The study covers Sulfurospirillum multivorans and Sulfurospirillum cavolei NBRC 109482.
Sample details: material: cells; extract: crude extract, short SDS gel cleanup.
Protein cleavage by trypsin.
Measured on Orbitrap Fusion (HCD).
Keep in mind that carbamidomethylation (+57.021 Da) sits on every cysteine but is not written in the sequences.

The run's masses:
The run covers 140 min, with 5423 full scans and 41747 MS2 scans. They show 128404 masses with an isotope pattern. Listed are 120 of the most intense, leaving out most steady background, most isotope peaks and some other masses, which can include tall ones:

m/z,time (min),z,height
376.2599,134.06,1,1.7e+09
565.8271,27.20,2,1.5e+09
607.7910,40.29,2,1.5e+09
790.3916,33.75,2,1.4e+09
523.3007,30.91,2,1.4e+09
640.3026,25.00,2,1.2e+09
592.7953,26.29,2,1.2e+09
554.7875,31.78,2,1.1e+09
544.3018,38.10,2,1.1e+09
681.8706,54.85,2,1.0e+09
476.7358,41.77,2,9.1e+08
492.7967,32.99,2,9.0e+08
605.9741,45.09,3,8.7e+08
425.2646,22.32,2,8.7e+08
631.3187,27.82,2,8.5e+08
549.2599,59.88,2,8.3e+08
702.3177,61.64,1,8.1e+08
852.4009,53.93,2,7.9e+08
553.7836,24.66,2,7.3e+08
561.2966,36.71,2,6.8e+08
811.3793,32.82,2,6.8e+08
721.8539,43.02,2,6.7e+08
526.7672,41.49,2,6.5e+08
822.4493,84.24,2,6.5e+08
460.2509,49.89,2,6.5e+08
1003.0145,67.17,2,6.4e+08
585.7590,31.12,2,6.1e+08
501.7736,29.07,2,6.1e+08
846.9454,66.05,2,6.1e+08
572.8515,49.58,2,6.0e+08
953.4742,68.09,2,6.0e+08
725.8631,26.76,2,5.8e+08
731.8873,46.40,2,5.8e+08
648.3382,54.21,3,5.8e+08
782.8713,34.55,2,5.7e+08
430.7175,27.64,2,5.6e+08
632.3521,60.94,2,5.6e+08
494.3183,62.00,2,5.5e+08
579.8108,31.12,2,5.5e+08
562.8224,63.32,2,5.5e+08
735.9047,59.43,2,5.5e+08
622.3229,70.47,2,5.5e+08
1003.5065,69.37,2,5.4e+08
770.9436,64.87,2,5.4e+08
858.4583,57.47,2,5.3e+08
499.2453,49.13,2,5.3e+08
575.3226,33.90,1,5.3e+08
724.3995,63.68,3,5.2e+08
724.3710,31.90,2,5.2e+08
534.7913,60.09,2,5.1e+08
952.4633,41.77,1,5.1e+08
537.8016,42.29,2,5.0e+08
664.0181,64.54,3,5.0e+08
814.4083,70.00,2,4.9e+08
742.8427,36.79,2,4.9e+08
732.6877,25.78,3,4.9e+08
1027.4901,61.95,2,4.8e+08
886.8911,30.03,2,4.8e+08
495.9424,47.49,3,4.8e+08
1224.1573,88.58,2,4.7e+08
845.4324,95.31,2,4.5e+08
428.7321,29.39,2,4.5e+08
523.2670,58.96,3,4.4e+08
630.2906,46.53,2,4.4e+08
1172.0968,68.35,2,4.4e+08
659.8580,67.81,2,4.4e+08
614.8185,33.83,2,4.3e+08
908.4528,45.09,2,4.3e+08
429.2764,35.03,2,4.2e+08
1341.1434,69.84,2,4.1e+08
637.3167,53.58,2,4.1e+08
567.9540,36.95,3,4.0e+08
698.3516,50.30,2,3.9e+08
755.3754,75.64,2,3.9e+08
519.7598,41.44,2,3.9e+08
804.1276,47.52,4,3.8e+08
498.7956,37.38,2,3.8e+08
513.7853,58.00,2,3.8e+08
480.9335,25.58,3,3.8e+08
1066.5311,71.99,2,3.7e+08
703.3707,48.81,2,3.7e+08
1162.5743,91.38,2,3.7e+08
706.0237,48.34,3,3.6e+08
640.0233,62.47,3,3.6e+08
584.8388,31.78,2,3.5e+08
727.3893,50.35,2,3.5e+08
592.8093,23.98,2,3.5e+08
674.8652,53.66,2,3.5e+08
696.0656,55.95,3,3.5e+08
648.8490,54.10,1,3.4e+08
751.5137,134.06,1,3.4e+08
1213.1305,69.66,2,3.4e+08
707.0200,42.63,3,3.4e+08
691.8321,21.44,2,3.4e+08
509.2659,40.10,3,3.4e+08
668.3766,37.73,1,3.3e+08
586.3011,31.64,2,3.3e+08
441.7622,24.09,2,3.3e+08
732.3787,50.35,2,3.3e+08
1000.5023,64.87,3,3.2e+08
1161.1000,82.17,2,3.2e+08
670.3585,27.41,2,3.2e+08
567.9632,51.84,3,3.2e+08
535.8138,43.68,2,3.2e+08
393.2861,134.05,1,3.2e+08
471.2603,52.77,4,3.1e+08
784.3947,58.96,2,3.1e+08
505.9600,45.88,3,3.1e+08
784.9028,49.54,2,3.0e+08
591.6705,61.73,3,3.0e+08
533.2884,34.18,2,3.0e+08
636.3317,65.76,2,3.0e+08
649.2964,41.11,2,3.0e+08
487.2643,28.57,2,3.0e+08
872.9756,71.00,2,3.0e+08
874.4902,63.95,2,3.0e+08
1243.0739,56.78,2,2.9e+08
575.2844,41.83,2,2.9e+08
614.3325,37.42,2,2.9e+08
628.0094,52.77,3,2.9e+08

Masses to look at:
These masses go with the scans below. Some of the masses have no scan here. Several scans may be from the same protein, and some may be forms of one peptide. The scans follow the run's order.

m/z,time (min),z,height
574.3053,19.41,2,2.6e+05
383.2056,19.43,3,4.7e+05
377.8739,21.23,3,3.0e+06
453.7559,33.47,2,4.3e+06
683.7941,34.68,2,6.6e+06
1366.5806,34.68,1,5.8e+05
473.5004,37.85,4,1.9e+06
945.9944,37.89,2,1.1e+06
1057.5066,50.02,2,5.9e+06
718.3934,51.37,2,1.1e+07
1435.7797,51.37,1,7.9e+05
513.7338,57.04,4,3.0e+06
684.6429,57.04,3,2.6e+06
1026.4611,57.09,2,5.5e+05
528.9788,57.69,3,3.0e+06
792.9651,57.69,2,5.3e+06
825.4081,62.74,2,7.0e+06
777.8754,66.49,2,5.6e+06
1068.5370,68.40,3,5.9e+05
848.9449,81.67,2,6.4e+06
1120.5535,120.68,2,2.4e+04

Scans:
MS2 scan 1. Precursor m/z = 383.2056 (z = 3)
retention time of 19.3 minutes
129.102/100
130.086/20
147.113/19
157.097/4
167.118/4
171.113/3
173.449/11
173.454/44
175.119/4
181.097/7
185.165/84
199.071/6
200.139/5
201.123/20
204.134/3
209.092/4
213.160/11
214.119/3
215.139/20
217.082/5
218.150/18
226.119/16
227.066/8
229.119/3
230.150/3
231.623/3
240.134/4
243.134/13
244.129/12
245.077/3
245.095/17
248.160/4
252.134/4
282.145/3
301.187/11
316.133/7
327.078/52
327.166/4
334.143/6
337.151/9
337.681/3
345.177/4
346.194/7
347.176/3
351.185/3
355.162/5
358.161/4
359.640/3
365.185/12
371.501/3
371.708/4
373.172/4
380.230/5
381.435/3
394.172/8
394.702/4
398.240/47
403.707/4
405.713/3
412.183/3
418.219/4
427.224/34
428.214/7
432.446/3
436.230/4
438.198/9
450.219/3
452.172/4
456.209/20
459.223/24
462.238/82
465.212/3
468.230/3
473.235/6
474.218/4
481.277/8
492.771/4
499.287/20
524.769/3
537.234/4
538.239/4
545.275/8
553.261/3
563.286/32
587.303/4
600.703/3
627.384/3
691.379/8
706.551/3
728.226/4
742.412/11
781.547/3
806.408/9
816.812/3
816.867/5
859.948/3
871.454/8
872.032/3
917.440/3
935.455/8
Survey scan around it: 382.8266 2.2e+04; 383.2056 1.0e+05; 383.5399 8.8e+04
Peak annotations: y(1)-H2O = 129.102 | y(1)-NH3 = 130.086 | y(1) = 147.113 | a(2) = 185.165 | y(2)-H2O = 200.139 | y(2)-NH3 = 201.123 | b(2) = 213.160 | y(2) = 218.150 | y(4)²⁺ = 231.623 | y(5)²⁺ = 282.145 | y(3)-CH4SO = 301.187 | internal PM[+15.9949]A = 316.133 | internal DKT-H2O = 327.166 | y(6)-NH3²⁺ = 337.681 | internal DKT = 345.177 | y(6)²⁺ = 346.194 | y(3)-H2O = 347.176 | internal EDK-H2O = 355.162 | internal IED = 358.161 | y(3) = 365.185 | y(7)-CH4SO²⁺ = 371.708 | internal EDK = 373.172 | y(7)-H2O²⁺ = 394.702 | y(4)-CH4SO = 398.240 | y(7)²⁺ = 403.707 | y(8)-CH4SO²⁺ = 436.230 | y(8)-H2O²⁺ = 459.223 | y(4) = 462.238 | y(8)²⁺ = 468.230 | internal EDKT = 474.218 | y(9)-CH4SO²⁺ = 492.771 | y(5)-CH4SO = 499.287 | y(9)²⁺ = 524.769 | y(5)-H2O = 545.275 | y(5) = 563.286 | y(6)-CH4SO = 627.384 | y(6) = 691.379 | y(7)-CH4SO = 742.412 | y(7) = 806.408 | y(8)-CH4SO = 871.454 | y(8)-H2O = 917.440 | y(8) = 935.455
Top candidate: VIEDKTPM[+15.9949]AK
Confidence in the match: 99%
Source protein: NrfI-like protein (SMUL_0644, A0AA86AJZ5)

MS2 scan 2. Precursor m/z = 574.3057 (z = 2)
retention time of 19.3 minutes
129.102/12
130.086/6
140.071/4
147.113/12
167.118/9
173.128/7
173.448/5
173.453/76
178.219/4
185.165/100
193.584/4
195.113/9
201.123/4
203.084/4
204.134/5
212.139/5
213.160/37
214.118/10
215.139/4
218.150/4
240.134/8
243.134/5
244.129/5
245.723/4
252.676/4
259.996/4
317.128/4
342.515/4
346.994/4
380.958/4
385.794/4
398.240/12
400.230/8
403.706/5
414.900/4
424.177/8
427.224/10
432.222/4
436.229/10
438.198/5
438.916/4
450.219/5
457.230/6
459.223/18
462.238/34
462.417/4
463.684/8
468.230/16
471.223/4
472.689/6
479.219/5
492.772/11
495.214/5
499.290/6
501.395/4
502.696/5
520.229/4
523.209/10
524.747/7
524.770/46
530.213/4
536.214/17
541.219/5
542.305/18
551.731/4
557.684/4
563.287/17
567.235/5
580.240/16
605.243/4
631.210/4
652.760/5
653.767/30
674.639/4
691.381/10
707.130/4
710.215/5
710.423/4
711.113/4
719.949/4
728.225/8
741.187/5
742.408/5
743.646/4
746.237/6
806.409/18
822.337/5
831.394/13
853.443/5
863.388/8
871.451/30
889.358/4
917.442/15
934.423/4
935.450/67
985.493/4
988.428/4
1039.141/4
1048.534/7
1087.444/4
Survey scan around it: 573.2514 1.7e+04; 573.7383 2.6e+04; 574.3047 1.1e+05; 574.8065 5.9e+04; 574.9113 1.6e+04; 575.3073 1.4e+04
Same neutral mass as scan 1, in a different charge state and at about the same time. The peaks in common include scan 1's y(4), y(5), y(6), y(7), y(7)²⁺, y(8), y(8)²⁺ and y(9)²⁺.
Peak annotations: y(1)-H2O = 129.102 | y(1)-NH3 = 130.086 | y(1) = 147.113 | a(2) = 185.165 | y(2)-NH3 = 201.123 | b(2) = 213.160 | internal IE-CO = 215.139 | y(2) = 218.150 | internal IE = 243.134 | internal DK = 244.129 | y(4)-CH4SO = 398.240 | y(7)²⁺ = 403.706 | y(8)-CH4SO²⁺ = 436.229 | b(4) = 457.230 | y(8)-H2O²⁺ = 459.223 | y(4) = 462.238 | y(8)²⁺ = 468.230 | y(9)-CH4SO²⁺ = 492.772 | y(5)-CH4SO = 499.290 | y(9)²⁺ = 524.770 | p-CH4SO²⁺ = 542.305 | y(5) = 563.287 | y(6) = 691.381 | y(7)-CH4SO = 742.408 | y(7) = 806.409 | y(8)-CH4SO = 871.451 | y(8)-H2O = 917.442 | y(8) = 935.450 | y(9) = 1048.534
Top candidate: VIEDKTPM[+15.9949]AK
Confidence in the match: 99%
Source protein: NrfI-like protein (SMUL_0644, A0AA86AJZ5)

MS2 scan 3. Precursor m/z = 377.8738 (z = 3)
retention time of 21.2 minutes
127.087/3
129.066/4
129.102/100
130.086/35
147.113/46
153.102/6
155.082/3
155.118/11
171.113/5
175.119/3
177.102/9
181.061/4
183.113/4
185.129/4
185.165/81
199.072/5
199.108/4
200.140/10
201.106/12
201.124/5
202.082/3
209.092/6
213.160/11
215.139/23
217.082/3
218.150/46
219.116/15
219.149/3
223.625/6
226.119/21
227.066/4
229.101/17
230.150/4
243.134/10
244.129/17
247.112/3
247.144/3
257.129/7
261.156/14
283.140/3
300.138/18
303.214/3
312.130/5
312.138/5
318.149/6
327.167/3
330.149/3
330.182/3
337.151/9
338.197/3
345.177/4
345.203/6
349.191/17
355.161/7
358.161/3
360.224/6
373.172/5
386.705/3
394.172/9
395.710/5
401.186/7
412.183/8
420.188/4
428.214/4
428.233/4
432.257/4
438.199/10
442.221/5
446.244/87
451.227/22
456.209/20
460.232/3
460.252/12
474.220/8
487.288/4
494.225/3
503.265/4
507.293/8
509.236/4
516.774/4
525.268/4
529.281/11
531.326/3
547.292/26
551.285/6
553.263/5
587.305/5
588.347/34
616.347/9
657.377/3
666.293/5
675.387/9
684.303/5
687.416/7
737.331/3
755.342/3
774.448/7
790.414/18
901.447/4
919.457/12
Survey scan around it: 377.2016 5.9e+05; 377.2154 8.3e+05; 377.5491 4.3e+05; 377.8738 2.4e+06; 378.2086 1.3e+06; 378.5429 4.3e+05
Relative to scan 1, this peptide measures about 16.00 Da lighter. The peaks in common include that scan's b(2), y(1) and y(2). Shifted by that mass, divided by the ion's charge: that scan's y(3) to 349.191, y(4) to 446.244, y(4)²⁺ to 223.625, y(5) to 547.292, y(6) to 675.387.
Peak annotations: y(1)-H2O = 129.102 | y(1)-NH3 = 130.086 | y(1) = 147.113 | internal TP-CO = 171.113 | a(2) = 185.165 | internal TP = 199.108 | y(2)-H2O = 200.140 | internal PM-CO = 201.106 | y(2)-NH3 = 201.124 | b(2) = 213.160 | internal IE-CO = 215.139 | y(2) = 218.150 | y(4)²⁺ = 223.625 | internal PM = 229.101 | internal KT = 230.150 | internal IE = 243.134 | internal DK = 244.129 | internal PMA = 300.138 | internal TPM-H2O = 312.138 | internal DKT-H2O = 327.167 | internal TPM = 330.149 | y(6)²⁺ = 338.197 | internal DKT = 345.177 | y(3) = 349.191 | internal EDK-H2O = 355.161 | internal IED = 358.161 | internal EDK = 373.172 | y(7)-H2O²⁺ = 386.705 | y(7)²⁺ = 395.710 | internal TPMA = 401.186 | y(4)-H2O = 428.233 | y(4) = 446.244 | y(8)-H2O²⁺ = 451.227 | y(8)²⁺ = 460.232 | internal EDKT = 474.220 | y(9)²⁺ = 516.774 | y(5)-H2O = 529.281 | y(5) = 547.292 | y(6)-H2O = 657.377 | y(6) = 675.387 | y(7) = 790.414 | y(8)-H2O = 901.447 | y(8) = 919.457
Top candidate: VIEDKTPMAK
Confidence in the match: 99%
Source protein: NrfI-like protein (SMUL_0644, A0AA86AJZ5)

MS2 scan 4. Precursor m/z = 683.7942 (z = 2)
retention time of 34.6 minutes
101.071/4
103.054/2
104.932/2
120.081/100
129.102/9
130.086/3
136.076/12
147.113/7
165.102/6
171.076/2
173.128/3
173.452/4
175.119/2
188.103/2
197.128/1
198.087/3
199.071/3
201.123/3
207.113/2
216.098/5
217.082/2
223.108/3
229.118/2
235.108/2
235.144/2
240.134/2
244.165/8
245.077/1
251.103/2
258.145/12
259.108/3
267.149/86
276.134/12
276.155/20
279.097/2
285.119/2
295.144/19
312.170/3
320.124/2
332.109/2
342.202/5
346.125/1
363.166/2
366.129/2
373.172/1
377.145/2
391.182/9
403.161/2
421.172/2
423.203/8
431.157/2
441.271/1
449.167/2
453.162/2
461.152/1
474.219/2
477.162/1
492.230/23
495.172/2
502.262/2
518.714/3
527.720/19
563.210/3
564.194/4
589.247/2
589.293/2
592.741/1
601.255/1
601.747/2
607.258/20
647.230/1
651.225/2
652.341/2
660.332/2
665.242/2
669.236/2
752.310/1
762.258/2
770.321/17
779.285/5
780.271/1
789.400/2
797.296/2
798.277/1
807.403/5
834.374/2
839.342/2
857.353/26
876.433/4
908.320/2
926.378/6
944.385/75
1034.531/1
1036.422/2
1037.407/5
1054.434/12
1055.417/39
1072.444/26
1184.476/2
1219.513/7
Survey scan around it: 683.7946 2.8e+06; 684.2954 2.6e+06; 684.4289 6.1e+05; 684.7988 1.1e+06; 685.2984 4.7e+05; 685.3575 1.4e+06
Peak annotations: imm. Q = 101.071 | imm. F = 120.081 | y(1)-H2O = 129.102 | y(1)-NH3 = 130.086 | imm. Y = 136.076 | y(1) = 147.113 | internal QS-CO = 188.103 | internal QS-H2O = 198.087 | internal DT-H2O = 199.071 | internal QS = 216.098 | internal DT = 217.082 | internal SY-CO = 223.108 | internal DE = 245.077 | internal SY = 251.103 | y(2)-H2O = 258.145 | a(2) = 267.149 | internal FQ = 276.134 | y(2) = 276.155 | internal YD = 279.097 | b(2) = 295.144 | internal DTD = 332.109 | internal TDE = 346.125 | internal FQS = 363.166 | internal SYD = 366.129 | y(3)-H2O = 373.172 | y(3) = 391.182 | b(3) = 423.203 | internal SSYD = 453.162 | internal DTDE = 461.152 | y(4)-H2O = 474.219 | y(4) = 492.230 | internal YDTD = 495.172 | y(9)-H2O²⁺ = 527.720 | y(5)-H2O = 589.247 | y(10)-H2O²⁺ = 601.255 | y(10)-NH3²⁺ = 601.747 | y(5) = 607.258 | y(6)-H2O = 752.310 | y(6) = 770.321 | y(7)-H2O = 839.342 | y(7) = 857.353 | y(8)-H2O = 926.378 | y(8) = 944.385 | y(9)-H2O = 1054.434 | y(9)-NH3 = 1055.417 | y(9) = 1072.444 | y(10) = 1219.513
Top candidate: FFQSSYDTDEK
Confidence in the match: 99%
Source protein: NrfI-like protein (SMUL_0644, A0AA86AJZ5)
Likely interfering peptide: FDNISHFTTQR/2 at m/z 683.33, with y(1) = 175.119 | b(3) = 377.145 | y(5) = 652.341 | y(6) = 789.400 | y(7) = 876.433

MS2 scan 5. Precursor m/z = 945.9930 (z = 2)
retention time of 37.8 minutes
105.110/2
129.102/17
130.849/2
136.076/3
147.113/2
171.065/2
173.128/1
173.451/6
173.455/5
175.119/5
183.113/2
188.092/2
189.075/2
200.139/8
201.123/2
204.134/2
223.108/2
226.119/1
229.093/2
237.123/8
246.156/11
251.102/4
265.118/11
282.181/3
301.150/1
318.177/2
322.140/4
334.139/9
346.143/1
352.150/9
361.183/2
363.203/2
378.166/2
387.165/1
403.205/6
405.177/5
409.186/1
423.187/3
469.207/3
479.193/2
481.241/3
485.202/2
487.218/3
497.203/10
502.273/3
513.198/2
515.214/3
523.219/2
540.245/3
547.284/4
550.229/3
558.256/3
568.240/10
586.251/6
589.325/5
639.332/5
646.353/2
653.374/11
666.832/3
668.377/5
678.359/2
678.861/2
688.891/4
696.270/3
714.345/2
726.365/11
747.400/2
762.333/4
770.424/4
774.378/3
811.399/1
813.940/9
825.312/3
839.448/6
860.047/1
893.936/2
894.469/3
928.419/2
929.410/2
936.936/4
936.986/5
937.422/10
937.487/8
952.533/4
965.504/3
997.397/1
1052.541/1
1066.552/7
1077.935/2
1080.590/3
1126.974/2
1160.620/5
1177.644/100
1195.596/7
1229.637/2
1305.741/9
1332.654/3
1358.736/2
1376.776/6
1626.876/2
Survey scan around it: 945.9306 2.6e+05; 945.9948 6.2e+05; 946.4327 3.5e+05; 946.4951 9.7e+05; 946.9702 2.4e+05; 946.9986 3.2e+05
Peak annotations: imm. Y = 136.076 | internal IS-CO = 173.128 | y(1) = 175.119 | internal IS-H2O = 183.113 | internal AK = 200.139 | internal IS = 201.123 | internal YS-CO = 223.108 | internal PQ = 226.119 | internal GGN = 229.093 | a(2) = 237.123 | internal YS = 251.102 | b(2) = 265.118 | internal SYA = 322.140 | b(3)-H2O = 334.139 | b(3) = 352.150 | internal YAK = 363.203 | y(4) = 403.205 | internal YSYA = 485.202 | a(4) = 487.218 | b(4)-H2O = 497.203 | y(5) = 502.273 | b(4) = 515.214 | a(5) = 558.256 | b(5)-H2O = 568.240 | b(5) = 586.251 | y(11)²⁺ = 589.325 | y(6) = 639.332 | y(12)²⁺ = 653.374 | y(13)²⁺ = 688.891 | b(6) = 714.345 | y(7) = 726.365 | y(14)²⁺ = 770.424 | b(7) = 811.399 | y(15)²⁺ = 813.940 | y(8) = 839.448 | p-H2O²⁺ = 936.986 | p-NH3²⁺ = 937.487 | y(9) = 952.533 | b(9) = 1052.541 | y(10) = 1080.590 | y(11)-NH3 = 1160.620 | y(11) = 1177.644 | y(12) = 1305.741 | y(13) = 1376.776 | y(15) = 1626.876
Top candidate: TYSYAKPQLISHVGGNR
Confidence in the match: 99%
Source protein: NrfI-like protein (SMUL_0644, A0AA86AJZ5)

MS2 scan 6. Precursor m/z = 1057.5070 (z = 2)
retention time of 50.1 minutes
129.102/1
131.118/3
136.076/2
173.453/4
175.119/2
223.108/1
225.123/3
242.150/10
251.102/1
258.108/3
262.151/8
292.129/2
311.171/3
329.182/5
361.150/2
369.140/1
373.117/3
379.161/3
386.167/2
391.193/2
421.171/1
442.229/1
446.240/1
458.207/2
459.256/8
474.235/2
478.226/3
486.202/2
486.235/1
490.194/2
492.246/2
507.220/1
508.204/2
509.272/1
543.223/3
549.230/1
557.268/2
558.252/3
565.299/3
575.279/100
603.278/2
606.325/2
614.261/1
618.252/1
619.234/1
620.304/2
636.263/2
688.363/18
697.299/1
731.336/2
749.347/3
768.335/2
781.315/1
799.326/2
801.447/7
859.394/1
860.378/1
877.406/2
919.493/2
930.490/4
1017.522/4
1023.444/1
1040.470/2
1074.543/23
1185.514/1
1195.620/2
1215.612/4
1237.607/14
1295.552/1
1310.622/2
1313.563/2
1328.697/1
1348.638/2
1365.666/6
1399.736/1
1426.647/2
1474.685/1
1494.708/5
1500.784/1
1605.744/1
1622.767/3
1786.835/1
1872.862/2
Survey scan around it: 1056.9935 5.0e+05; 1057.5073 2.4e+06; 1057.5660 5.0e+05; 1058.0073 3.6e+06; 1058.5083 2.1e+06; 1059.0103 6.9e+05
Peak annotations: imm. Y = 136.076 | y(1) = 175.119 | internal SY-CO = 223.108 | b(2)-NH3 = 225.123 | b(2) = 242.150 | internal SY = 251.102 | internal QE = 258.108 | y(2) = 262.151 | internal YQ = 292.129 | b(3)-H2O = 311.171 | b(3) = 329.182 | internal QSY-H2O = 361.150 | internal QSY = 379.161 | internal QEQ = 386.167 | y(3) = 391.193 | internal YQE = 421.171 | b(4)-H2O = 474.235 | y(4) = 478.226 | b(4) = 492.246 | internal QSYQ = 507.220 | internal SYQE = 508.204 | internal YQEQ = 549.230 | y(5)-H2O = 557.268 | y(5)-NH3 = 558.252 | y(5) = 575.279 | b(5)-NH3 = 603.278 | b(5) = 620.304 | y(6) = 688.363 | b(6)-H2O = 731.336 | b(6) = 749.347 | y(7) = 801.447 | b(7)-H2O = 859.394 | b(7)-NH3 = 860.378 | b(7) = 877.406 | y(8) = 930.490 | y(9) = 1017.522 | b(8)-NH3 = 1023.444 | b(8) = 1040.470 | y(10) = 1074.543 | y(11) = 1237.607 | b(11)-H2O = 1295.552 | b(11) = 1313.563 | y(12)-NH3 = 1348.638 | y(12) = 1365.666 | b(12) = 1426.647 | y(13) = 1494.708 | y(14)-NH3 = 1605.744 | y(14) = 1622.767 | y(16) = 1872.862
Top candidate: LQSYQEQYGSEIIPSESR
Confidence in the match: 99%
Source protein: NrfI-like protein (SMUL_0644, A0AA86AJZ5)

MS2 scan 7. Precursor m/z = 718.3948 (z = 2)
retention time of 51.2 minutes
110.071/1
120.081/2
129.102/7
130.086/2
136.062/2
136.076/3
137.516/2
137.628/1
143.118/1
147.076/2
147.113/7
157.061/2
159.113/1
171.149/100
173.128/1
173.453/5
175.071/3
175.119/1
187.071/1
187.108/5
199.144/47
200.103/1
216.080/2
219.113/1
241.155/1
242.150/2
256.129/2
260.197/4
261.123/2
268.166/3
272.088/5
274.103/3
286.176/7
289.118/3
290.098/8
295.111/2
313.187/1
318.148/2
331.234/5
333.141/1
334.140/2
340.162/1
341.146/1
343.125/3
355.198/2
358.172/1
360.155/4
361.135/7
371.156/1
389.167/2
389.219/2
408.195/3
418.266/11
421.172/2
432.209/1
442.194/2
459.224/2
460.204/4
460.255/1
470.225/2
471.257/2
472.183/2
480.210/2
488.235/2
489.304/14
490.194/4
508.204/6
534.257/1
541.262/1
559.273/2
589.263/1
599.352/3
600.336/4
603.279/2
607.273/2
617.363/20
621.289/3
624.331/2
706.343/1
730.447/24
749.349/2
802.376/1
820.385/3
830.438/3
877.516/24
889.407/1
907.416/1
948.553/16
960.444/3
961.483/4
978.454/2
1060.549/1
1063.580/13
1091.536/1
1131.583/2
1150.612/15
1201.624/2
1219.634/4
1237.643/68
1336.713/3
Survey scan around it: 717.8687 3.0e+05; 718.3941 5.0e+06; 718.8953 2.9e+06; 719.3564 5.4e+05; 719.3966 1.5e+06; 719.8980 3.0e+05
Peak annotations: imm. F = 120.081 | y(1)-H2O = 129.102 | y(1)-NH3 = 130.086 | internal SS-CO = 147.076 | y(1) = 147.113 | internal SS-H2O = 157.061 | internal VS-CO = 159.113 | a(2) = 171.149 | internal SS = 175.071 | internal DA = 187.071 | internal VS = 187.108 | b(2) = 199.144 | internal QA = 200.103 | internal AF = 219.113 | internal IQ = 242.150 | y(2) = 260.197 | b(3)-H2O = 268.166 | internal SSD-H2O = 272.088 | internal SDA = 274.103 | b(3) = 286.176 | internal SSD = 290.098 | internal IQA = 313.187 | y(3) = 331.234 | internal DAF = 334.140 | b(4)-H2O = 355.198 | internal QASA = 358.172 | internal SSDA = 361.135 | internal VSSD = 389.167 | internal FIQ = 389.219 | y(4) = 418.266 | internal SDAF = 421.172 | internal AFIQ = 460.255 | b(5)-H2O = 470.225 | b(5) = 488.235 | y(5) = 489.304 | b(6)-H2O = 541.262 | b(6) = 559.273 | y(6)-H2O = 599.352 | y(6)-NH3 = 600.336 | y(6) = 617.363 | b(7) = 706.343 | y(7) = 730.447 | y(8) = 877.516 | y(9) = 948.553 | y(10) = 1063.580 | y(11) = 1150.612 | y(12)-H2O = 1219.634 | y(12) = 1237.643 | y(13) = 1336.713
Top candidate: VVSSDAFIQASALK
Confidence in the match: 99%
Source protein: NrfI-like protein (SMUL_0644, A0AA86AJZ5)

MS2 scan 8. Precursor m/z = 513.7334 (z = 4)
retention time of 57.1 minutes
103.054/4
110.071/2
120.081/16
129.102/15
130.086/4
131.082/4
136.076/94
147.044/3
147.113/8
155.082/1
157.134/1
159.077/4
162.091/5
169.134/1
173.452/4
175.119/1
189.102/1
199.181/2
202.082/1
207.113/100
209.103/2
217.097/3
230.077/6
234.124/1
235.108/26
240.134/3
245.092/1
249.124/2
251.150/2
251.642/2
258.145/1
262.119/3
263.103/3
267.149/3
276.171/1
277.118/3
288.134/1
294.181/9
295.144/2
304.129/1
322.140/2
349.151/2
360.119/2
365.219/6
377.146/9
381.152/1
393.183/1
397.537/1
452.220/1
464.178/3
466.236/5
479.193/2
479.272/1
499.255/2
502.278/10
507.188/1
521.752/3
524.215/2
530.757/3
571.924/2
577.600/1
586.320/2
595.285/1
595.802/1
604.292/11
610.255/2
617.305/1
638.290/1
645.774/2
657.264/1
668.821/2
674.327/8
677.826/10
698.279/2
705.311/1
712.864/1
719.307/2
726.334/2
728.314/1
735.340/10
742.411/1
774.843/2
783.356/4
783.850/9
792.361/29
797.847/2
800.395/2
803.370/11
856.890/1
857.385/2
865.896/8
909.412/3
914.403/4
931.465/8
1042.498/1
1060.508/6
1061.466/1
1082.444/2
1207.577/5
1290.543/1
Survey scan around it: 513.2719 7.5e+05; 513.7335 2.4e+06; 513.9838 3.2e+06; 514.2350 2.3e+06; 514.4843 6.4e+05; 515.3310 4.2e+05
Peak annotations: imm. H = 110.071 | imm. F = 120.081 | y(1)-H2O = 129.102 | y(1)-NH3 = 130.086 | internal AS-CO = 131.082 | imm. Y = 136.076 | y(1) = 147.113 | internal AS = 159.077 | internal ND-CO = 202.082 | a(2) = 207.113 | internal HA = 209.103 | b(2)-H2O = 217.097 | internal ND = 230.077 | internal FN-CO = 234.124 | b(2) = 235.108 | internal EK-H2O = 240.134 | internal FE-CO = 249.124 | y(4)²⁺ = 251.642 | internal EK = 258.145 | internal FN = 262.119 | internal DF = 263.103 | internal FF-CO = 267.149 | y(2)-H2O = 276.171 | internal FE = 277.118 | y(2) = 294.181 | internal FF = 295.144 | b(3)-H2O = 304.129 | b(3) = 322.140 | internal SFN = 349.151 | y(3) = 365.219 | internal FND = 377.146 | internal GDHA = 381.152 | y(7)-H2O²⁺ = 393.183 | y(11)³⁺ = 452.220 | internal SFND = 464.178 | y(8)²⁺ = 466.236 | y(4) = 502.278 | y(9)-H2O²⁺ = 521.752 | internal FNDF = 524.215 | y(9)²⁺ = 530.757 | y(14)³⁺ = 577.600 | y(10)-H2O²⁺ = 595.285 | y(10)²⁺ = 604.292 | y(5) = 617.305 | y(11)-H2O²⁺ = 668.821 | y(6) = 674.327 | y(11)²⁺ = 677.826 | b(6) = 698.279 | y(12)-H2O²⁺ = 726.334 | y(12)²⁺ = 735.340 | y(13)-H2O²⁺ = 783.356 | y(13)-NH3²⁺ = 783.850 | y(13)²⁺ = 792.361 | y(7) = 803.370 | y(14)-H2O²⁺ = 856.890 | y(14)-NH3²⁺ = 857.385 | y(14)²⁺ = 865.896 | y(15)²⁺ = 909.412 | y(8) = 931.465 | y(9)-H2O = 1042.498 | y(9) = 1060.508 | y(10) = 1207.577
Top candidate: YASFNDFFEKEGDHAFK
Confidence in the match: 99%
Source protein: NrfI-like protein (SMUL_0644, A0AA86AJZ5)

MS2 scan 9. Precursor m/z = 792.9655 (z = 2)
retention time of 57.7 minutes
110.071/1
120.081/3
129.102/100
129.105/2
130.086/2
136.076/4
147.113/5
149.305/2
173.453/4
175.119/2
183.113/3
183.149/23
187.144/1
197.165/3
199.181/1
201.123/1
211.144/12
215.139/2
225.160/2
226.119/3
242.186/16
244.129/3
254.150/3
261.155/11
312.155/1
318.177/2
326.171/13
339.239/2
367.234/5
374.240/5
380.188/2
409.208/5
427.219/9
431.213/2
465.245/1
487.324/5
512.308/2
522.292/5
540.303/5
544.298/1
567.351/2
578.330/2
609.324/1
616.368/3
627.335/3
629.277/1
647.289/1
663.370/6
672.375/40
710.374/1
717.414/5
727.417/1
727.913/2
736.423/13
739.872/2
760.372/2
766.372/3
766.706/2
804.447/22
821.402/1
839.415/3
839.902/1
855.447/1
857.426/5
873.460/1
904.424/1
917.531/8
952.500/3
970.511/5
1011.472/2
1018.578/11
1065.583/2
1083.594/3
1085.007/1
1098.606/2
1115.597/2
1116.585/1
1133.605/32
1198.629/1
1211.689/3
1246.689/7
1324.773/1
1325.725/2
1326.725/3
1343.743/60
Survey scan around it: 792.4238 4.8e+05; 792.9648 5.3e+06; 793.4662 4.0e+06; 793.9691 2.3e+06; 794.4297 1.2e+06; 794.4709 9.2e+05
Peak annotations: y(1)-H2O = 129.102 | y(1)-NH3 = 130.086 | y(1) = 147.113 | internal IS-H2O = 183.113 | internal PI-CO = 183.149 | internal TI-CO = 187.144 | internal IS = 201.123 | internal PI = 211.144 | internal TI = 215.139 | b(2)-NH3 = 225.160 | b(2) = 242.186 | y(2)-NH3 = 244.129 | y(2) = 261.155 | internal PID = 326.171 | b(3) = 339.239 | y(3) = 374.240 | internal PIDT = 427.219 | internal ISTE = 431.213 | y(4) = 487.324 | internal PIDTI = 540.303 | b(5) = 567.351 | y(5) = 616.368 | internal PIDTIS = 627.335 | y(12)-H2O²⁺ = 663.370 | y(12)²⁺ = 672.375 | y(6) = 717.414 | y(13)-H2O²⁺ = 727.417 | y(13)-NH3²⁺ = 727.913 | y(13)²⁺ = 736.423 | y(7) = 804.447 | y(8) = 917.531 | y(9) = 1018.578 | b(10) = 1098.606 | y(10)-H2O = 1115.597 | y(10)-NH3 = 1116.585 | y(10) = 1133.605 | b(11) = 1211.689 | y(11) = 1246.689 | b(12) = 1324.773 | y(12)-H2O = 1325.725 | y(12)-NH3 = 1326.725 | y(12) = 1343.743
Top candidate: IKPIDTISTELLNK
Confidence in the match: 99%
Source protein: NrfI-like protein (SMUL_0644, A0AA86AJZ5)

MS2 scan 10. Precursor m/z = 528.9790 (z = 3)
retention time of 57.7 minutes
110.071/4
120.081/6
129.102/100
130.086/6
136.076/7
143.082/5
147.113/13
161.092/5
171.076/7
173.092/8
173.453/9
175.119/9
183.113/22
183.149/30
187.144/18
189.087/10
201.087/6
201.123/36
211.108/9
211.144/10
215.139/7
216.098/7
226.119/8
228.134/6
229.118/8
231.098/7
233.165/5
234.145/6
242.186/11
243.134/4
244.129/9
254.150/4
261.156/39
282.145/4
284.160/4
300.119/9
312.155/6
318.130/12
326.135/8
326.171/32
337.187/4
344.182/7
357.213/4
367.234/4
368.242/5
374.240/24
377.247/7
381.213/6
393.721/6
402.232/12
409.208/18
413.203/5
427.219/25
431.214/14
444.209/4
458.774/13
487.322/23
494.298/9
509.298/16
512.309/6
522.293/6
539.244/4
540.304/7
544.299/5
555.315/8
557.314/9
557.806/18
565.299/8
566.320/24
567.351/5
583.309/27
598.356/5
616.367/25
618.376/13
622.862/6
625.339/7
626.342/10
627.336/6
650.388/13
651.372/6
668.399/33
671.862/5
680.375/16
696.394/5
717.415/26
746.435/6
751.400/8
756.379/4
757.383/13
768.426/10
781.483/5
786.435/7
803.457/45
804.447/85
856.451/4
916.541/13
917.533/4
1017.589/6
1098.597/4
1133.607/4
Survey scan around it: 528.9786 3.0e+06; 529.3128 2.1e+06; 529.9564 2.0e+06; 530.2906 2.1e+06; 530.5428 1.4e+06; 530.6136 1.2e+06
The same neutral mass as scan 9, in a different charge state and at about the same time. Shared peaks include that scan's y(2), y(3), y(4), y(5), y(6), y(7), y(8) and y(10).
Peak annotations: y(1)-H2O = 129.102 | y(1)-NH3 = 130.086 | y(1) = 147.113 | b(2) = 242.186 | y(2)-NH3 = 244.129 | y(2) = 261.156 | internal STE-H2O = 300.119 | internal STE = 318.130 | internal PID = 326.171 | internal TEL = 344.182 | y(3)-NH3 = 357.213 | y(3) = 374.240 | y(7)-H2O²⁺ = 393.721 | internal PIDT = 427.219 | internal ISTE = 431.214 | y(4) = 487.322 | internal PIDTI = 540.304 | b(5) = 567.351 | y(5)-H2O = 598.356 | y(5) = 616.367 | internal PIDTIS = 627.336 | b(6)-H2O = 650.388 | b(6)-NH3 = 651.372 | b(6) = 668.399 | y(6) = 717.415 | b(7) = 781.483 | y(7)-H2O = 786.435 | y(7) = 804.447 | y(8) = 917.533 | b(10) = 1098.597 | y(10) = 1133.607
Top candidate: IKPIDTISTELLNK
Confidence in the match: 99%
Source protein: NrfI-like protein (SMUL_0644, A0AA86AJZ5)
Likely interfering peptide: EVDLNTLGQMALKR/3 at m/z 529.96, with y(1) = 175.119 | b(2) = 229.118 | y(5) = 618.376 | y(6) = 746.435 | y(7) = 803.457 | y(8) = 916.541 | y(9) = 1017.589

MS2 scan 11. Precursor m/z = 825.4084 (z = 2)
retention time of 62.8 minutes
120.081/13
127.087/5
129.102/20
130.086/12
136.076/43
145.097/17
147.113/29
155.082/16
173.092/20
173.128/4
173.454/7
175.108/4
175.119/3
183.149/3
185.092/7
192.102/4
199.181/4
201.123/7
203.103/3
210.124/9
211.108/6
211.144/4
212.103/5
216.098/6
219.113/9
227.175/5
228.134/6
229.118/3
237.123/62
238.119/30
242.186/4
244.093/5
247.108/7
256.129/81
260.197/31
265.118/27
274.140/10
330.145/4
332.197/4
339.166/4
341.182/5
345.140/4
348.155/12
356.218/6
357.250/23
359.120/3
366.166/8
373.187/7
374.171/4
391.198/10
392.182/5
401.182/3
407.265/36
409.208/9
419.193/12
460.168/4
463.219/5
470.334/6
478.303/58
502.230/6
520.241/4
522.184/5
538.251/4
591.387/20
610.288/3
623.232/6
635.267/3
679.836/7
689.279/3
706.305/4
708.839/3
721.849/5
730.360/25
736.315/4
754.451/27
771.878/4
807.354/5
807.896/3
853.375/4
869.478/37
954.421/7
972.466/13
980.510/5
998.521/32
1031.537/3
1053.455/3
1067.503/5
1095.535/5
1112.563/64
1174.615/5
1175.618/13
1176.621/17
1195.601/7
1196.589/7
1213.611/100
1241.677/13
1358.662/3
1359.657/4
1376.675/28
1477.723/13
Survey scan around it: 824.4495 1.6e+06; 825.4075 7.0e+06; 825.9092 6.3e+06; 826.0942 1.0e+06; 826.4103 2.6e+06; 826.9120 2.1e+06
Peak annotations: imm. F = 120.081 | y(1)-H2O = 129.102 | y(1)-NH3 = 130.086 | imm. Y = 136.076 | a(2) = 145.097 | y(1) = 147.113 | b(2)-H2O = 155.082 | b(2) = 173.092 | internal TT-CO = 175.108 | internal TT-H2O = 185.092 | internal TT = 203.103 | internal TN = 216.098 | internal AF = 219.113 | internal TY-CO = 237.123 | y(2)-H2O = 242.186 | internal NE = 244.093 | internal TY-H2O = 247.108 | b(3)-H2O = 256.129 | y(2) = 260.197 | internal TY = 265.118 | b(3) = 274.140 | internal IAF = 332.197 | internal TNE = 345.140 | internal TTY-H2O = 348.155 | internal NED = 359.120 | internal TTY = 366.166 | internal DYI = 392.182 | y(3) = 407.265 | b(4)-H2O = 419.193 | internal TNED = 460.168 | internal DYIA = 463.219 | y(4) = 478.303 | b(5)-H2O = 520.241 | internal NEDY = 522.184 | b(5) = 538.251 | y(5) = 591.387 | b(6)-NH3 = 635.267 | y(11)-H2O²⁺ = 679.836 | y(12)-H2O²⁺ = 730.360 | y(6) = 754.451 | y(7) = 869.478 | y(8)-H2O = 980.510 | y(8) = 998.521 | y(9)-NH3 = 1095.535 | y(9) = 1112.563 | y(10)-H2O = 1195.601 | y(10)-NH3 = 1196.589 | y(10) = 1213.611 | y(11)-H2O = 1358.662 | y(11)-NH3 = 1359.657 | y(11) = 1376.675 | y(12) = 1477.723
Top candidate: ATTYTNEDYIAFLK
Confidence in the match: 99%
Source protein: NrfI-like protein (SMUL_0644, A0AA86AJZ5)

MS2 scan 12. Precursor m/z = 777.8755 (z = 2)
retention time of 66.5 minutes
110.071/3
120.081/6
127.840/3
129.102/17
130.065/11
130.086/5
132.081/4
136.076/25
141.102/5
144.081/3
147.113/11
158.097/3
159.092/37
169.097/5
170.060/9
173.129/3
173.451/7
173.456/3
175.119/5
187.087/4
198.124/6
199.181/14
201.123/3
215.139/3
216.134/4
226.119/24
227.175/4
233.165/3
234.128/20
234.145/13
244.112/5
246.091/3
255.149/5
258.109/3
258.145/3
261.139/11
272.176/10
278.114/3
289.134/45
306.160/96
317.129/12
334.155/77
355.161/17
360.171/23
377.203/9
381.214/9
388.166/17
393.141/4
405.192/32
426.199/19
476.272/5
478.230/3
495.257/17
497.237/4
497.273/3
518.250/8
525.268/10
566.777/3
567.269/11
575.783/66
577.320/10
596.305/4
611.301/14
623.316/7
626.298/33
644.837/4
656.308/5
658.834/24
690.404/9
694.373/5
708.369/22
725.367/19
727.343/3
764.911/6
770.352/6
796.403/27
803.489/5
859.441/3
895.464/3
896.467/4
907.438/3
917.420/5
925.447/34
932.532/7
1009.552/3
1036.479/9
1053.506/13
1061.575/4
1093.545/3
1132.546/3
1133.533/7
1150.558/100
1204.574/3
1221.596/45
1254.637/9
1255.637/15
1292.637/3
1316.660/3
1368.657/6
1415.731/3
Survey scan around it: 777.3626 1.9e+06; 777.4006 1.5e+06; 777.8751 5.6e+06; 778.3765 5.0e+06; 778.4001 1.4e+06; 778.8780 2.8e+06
Peak annotations: imm. F = 120.081 | y(1)-H2O = 129.102 | y(1)-NH3 = 130.086 | internal AP-CO = 141.102 | y(1) = 147.113 | imm. W = 159.092 | internal AP = 169.097 | internal PQ-CO = 198.124 | y(2)-H2O = 216.134 | internal PQ = 226.119 | y(2) = 234.145 | internal MN = 246.091 | internal QE = 258.109 | a(2) = 306.160 | b(2) = 334.155 | internal PQE = 355.161 | y(3) = 381.214 | b(3) = 405.192 | internal APQE = 426.199 | y(4)-NH3 = 478.230 | y(4) = 495.257 | y(9)-H2O²⁺ = 518.250 | internal PQEAV = 525.268 | y(10)-H2O²⁺ = 566.777 | y(10)-NH3²⁺ = 567.269 | y(10)²⁺ = 575.783 | y(11)²⁺ = 611.301 | y(5) = 626.298 | internal PQEAVM = 656.308 | y(6) = 725.367 | y(7) = 796.403 | y(8)-H2O = 907.438 | y(8) = 925.447 | y(9)-NH3 = 1036.479 | y(9) = 1053.506 | y(10)-H2O = 1132.546 | y(10)-NH3 = 1133.533 | y(10) = 1150.558 | y(11)-NH3 = 1204.574 | y(11) = 1221.596 | y(12) = 1368.657
Top candidate: WFAPQEAVMNFSK
Confidence in the match: 99%
Source protein: NrfI-like protein (SMUL_0644, A0AA86AJZ5)
Likely interfering peptide: FKEENDRVVGAAVIYNDQEELLTVTEK/4 at m/z 778.15, with y(3) = 377.203 | y(4) = 476.272 | y(5) = 577.320 | y(6) = 690.404 | y(7) = 803.489 | y(8) = 932.532 | y(9) = 1061.575 | b(12) = 1316.660 | b(13) = 1415.731

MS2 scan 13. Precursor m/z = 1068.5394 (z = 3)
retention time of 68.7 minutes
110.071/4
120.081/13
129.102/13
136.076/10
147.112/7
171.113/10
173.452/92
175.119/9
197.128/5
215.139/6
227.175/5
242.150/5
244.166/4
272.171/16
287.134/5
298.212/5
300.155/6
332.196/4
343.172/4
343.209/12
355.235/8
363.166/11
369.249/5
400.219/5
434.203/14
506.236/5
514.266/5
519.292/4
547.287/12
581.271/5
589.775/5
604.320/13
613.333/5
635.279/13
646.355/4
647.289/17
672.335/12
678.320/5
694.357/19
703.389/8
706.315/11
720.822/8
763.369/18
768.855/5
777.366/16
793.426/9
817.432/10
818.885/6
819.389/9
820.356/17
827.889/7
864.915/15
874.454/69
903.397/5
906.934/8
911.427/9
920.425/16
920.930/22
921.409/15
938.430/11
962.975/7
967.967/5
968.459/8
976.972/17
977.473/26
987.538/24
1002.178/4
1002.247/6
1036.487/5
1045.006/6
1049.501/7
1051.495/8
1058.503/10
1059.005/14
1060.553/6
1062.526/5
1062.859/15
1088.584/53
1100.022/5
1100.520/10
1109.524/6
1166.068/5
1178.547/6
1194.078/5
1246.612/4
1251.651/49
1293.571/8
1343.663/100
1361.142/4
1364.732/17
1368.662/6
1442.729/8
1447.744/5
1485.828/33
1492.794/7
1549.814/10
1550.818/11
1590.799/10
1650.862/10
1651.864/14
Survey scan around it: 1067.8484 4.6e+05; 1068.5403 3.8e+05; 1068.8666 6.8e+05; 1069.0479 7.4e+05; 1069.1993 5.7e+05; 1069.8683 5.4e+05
Peak annotations: imm. F = 120.081 | imm. Y = 136.076 | internal IG = 171.113 | y(1) = 175.119 | internal IT-H2O = 197.128 | internal IT = 215.139 | internal QL = 242.150 | y(2) = 272.171 | internal ANT = 287.134 | b(3) = 343.172 | y(3) = 343.209 | internal ITGQ = 400.219 | b(4) = 506.236 | b(10)²⁺ = 589.775 | y(5) = 604.320 | b(5) = 635.279 | b(11)²⁺ = 647.289 | a(6) = 678.320 | y(6) = 703.389 | b(6) = 706.315 | b(12)²⁺ = 720.822 | b(13)-NH3²⁺ = 768.855 | b(13)²⁺ = 777.366 | y(7) = 817.432 | b(14)-H2O²⁺ = 818.885 | b(14)-H2O²⁺ iso1 = 819.389 | b(7) = 820.356 | b(14)²⁺ = 827.889 | y(8) = 874.454 | b(8)-H2O = 903.397 | b(16)-H2O²⁺ = 911.427 | b(16)²⁺ = 920.425 | b(16)²⁺ iso1 = 920.930 | b(8) = 921.409 | b(17)-H2O²⁺ = 967.967 | b(17)-NH3²⁺ = 968.459 | b(17)²⁺ = 976.972 | b(17)²⁺ iso1 = 977.473 | y(9) = 987.538 | b(9) = 1049.501 | b(18)²⁺ = 1058.503 | b(18)²⁺ iso1 = 1059.005 | p-H2O³⁺ = 1062.526 | p-NH3³⁺ = 1062.859 | y(10) = 1088.584 | b(19)-H2O²⁺ = 1100.022 | b(19)-NH3²⁺ = 1100.520 | b(10) = 1178.547 | b(21)²⁺ = 1194.078 | y(11) = 1251.651 | b(11) = 1293.571 | y(12) = 1364.732 | y(13) = 1492.794 | y(14) = 1549.814 | y(14) iso1 = 1550.818 | y(15) = 1650.862 | y(15) iso1 = 1651.864
Top candidate: RGEYEANTKEDFITGQLYTIGNVNFAPR
Confidence in the match: 90%
Source protein: NrfI-like protein (SMUL_0644, A0AA86AJZ5)

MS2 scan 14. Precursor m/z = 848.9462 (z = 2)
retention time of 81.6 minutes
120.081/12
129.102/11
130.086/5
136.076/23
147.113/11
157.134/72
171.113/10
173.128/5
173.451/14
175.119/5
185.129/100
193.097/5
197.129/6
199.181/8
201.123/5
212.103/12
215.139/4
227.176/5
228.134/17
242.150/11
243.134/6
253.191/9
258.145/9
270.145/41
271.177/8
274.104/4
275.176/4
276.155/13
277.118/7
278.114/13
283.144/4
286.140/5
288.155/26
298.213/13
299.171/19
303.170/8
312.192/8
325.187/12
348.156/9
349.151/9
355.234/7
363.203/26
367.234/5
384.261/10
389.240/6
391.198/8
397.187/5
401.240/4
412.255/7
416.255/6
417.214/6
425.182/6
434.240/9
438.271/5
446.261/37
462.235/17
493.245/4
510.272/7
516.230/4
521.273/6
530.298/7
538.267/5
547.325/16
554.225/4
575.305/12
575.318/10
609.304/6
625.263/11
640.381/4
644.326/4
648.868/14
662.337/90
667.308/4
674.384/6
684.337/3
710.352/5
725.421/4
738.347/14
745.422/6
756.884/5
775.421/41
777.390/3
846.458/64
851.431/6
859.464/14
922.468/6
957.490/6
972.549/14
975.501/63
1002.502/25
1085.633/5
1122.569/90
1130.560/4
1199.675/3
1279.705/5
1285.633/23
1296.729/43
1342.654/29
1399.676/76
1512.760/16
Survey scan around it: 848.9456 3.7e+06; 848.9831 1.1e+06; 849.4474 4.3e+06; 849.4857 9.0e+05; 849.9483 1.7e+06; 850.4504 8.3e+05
Peak annotations: imm. F = 120.081 | y(1)-H2O = 129.102 | y(1)-NH3 = 130.086 | imm. Y = 136.076 | y(1) = 147.113 | a(2) = 157.134 | internal LG = 171.113 | internal IS-CO = 173.128 | b(2) = 185.129 | internal LL-CO = 199.181 | internal IS = 201.123 | internal LE-CO = 215.139 | internal LL = 227.176 | internal LGG = 228.134 | internal LE = 243.134 | y(2)-H2O = 258.145 | internal SEG = 274.104 | y(2) = 276.155 | internal FE = 277.118 | internal GGY = 278.114 | b(3) = 298.213 | internal FEA = 348.156 | b(4) = 355.234 | a(5) = 384.261 | y(3) = 389.240 | internal LGGY = 391.198 | b(5) = 412.255 | internal GGYF = 425.182 | y(4) = 446.261 | a(6) = 547.325 | y(5) = 575.305 | b(6) = 575.318 | y(6)-H2O = 644.326 | y(6) = 662.337 | y(14)²⁺ = 756.884 | y(7) = 775.421 | y(8) = 846.458 | b(8) = 851.431 | b(9) = 922.468 | y(9)-H2O = 957.490 | y(9) = 975.501 | y(11) = 1285.633 | y(12) = 1342.654 | y(13) = 1399.676 | y(14) = 1512.760
Top candidate: ALLGGYFEAISEGLEK
Confidence in the match: 99%
Source protein: NrfI-like protein (SMUL_0644, A0AA86AJZ5)
Likely interfering peptide: SSLLPNILNAVSNNLK/2 at m/z 848.99, with b(3) = 288.155 | b(4) = 401.240 | y(6) = 674.384 | b(7) = 725.421 | y(7) = 745.422 | y(8) = 859.464 | y(9) = 972.549 | y(10) = 1085.633 | y(11) = 1199.675 | y(12) = 1296.729

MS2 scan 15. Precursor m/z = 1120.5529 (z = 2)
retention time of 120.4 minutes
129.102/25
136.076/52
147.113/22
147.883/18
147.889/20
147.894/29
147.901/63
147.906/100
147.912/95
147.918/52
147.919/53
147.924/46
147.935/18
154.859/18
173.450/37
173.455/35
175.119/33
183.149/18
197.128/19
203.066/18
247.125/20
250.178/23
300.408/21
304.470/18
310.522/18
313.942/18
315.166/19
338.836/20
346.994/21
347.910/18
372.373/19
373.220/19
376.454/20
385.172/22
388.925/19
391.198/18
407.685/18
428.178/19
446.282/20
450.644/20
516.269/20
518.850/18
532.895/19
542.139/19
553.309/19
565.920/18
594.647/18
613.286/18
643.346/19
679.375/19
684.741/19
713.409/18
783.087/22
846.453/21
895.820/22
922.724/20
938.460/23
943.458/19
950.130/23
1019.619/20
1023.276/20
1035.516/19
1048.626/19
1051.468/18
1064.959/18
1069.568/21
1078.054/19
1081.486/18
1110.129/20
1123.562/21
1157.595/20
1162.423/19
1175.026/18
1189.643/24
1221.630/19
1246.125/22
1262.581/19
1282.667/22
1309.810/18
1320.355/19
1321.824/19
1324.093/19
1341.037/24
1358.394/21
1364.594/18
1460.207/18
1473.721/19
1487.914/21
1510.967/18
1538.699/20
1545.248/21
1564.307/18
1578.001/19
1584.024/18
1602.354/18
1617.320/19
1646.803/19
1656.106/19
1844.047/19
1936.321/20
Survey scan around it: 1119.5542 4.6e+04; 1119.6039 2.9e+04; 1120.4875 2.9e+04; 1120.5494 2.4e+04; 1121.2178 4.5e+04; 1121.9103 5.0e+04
Peak annotations: none made
Top candidate: unassigned

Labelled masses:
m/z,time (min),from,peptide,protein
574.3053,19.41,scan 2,VIEDKTPM[+15.9949]AK,NrfI-like protein (A0AA86AJZ5)
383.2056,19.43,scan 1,VIEDKTPM[+15.9949]AK,NrfI-like protein (A0AA86AJZ5)
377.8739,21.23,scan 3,VIEDKTPMAK,NrfI-like protein (A0AA86AJZ5)
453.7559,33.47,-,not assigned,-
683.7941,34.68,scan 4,FFQSSYDTDEK,NrfI-like protein (A0AA86AJZ5)
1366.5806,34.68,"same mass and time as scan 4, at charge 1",FFQSSYDTDEK,NrfI-like protein (A0AA86AJZ5)
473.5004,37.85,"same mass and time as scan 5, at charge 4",TYSYAKPQLISHVGGNR,NrfI-like protein (A0AA86AJZ5)
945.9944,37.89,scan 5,TYSYAKPQLISHVGGNR,NrfI-like protein (A0AA86AJZ5)
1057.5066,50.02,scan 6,LQSYQEQYGSEIIPSESR,NrfI-like protein (A0AA86AJZ5)
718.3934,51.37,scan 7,VVSSDAFIQASALK,NrfI-like protein (A0AA86AJZ5)
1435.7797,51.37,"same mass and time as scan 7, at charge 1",VVSSDAFIQASALK,NrfI-like protein (A0AA86AJZ5)
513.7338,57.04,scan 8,YASFNDFFEKEGDHAFK,NrfI-like protein (A0AA86AJZ5)
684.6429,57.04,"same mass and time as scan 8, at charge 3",YASFNDFFEKEGDHAFK,NrfI-like protein (A0AA86AJZ5)
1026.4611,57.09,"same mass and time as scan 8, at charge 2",YASFNDFFEKEGDHAFK,NrfI-like protein (A0AA86AJZ5)
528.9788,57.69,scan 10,IKPIDTISTELLNK,NrfI-like protein (A0AA86AJZ5)
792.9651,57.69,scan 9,IKPIDTISTELLNK,NrfI-like protein (A0AA86AJZ5)
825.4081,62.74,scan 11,ATTYTNEDYIAFLK,NrfI-like protein (A0AA86AJZ5)
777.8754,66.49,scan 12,WFAPQEAVMNFSK,NrfI-like protein (A0AA86AJZ5)
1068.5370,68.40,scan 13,RGEYEANTKEDFITGQLYTIGNVNFAPR,NrfI-like protein (A0AA86AJZ5)
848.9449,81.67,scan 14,ALLGGYFEAISEGLEK,NrfI-like protein (A0AA86AJZ5)
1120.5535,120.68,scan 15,not assigned,-

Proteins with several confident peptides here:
- Scans 1, 2, 3, 4, 5, 6, 7, 8, 9, 10, 11, 12, 13 and 14: 11 peptides of NrfI-like protein (SMUL_0644, A0AA86AJZ5). These scans cover residues 115-128, 132-148, 254-281, 291-300, 409-419, 492-505, 527-540, 591-607, 662-674, 682-697 and 710-727 of its 1048 residues.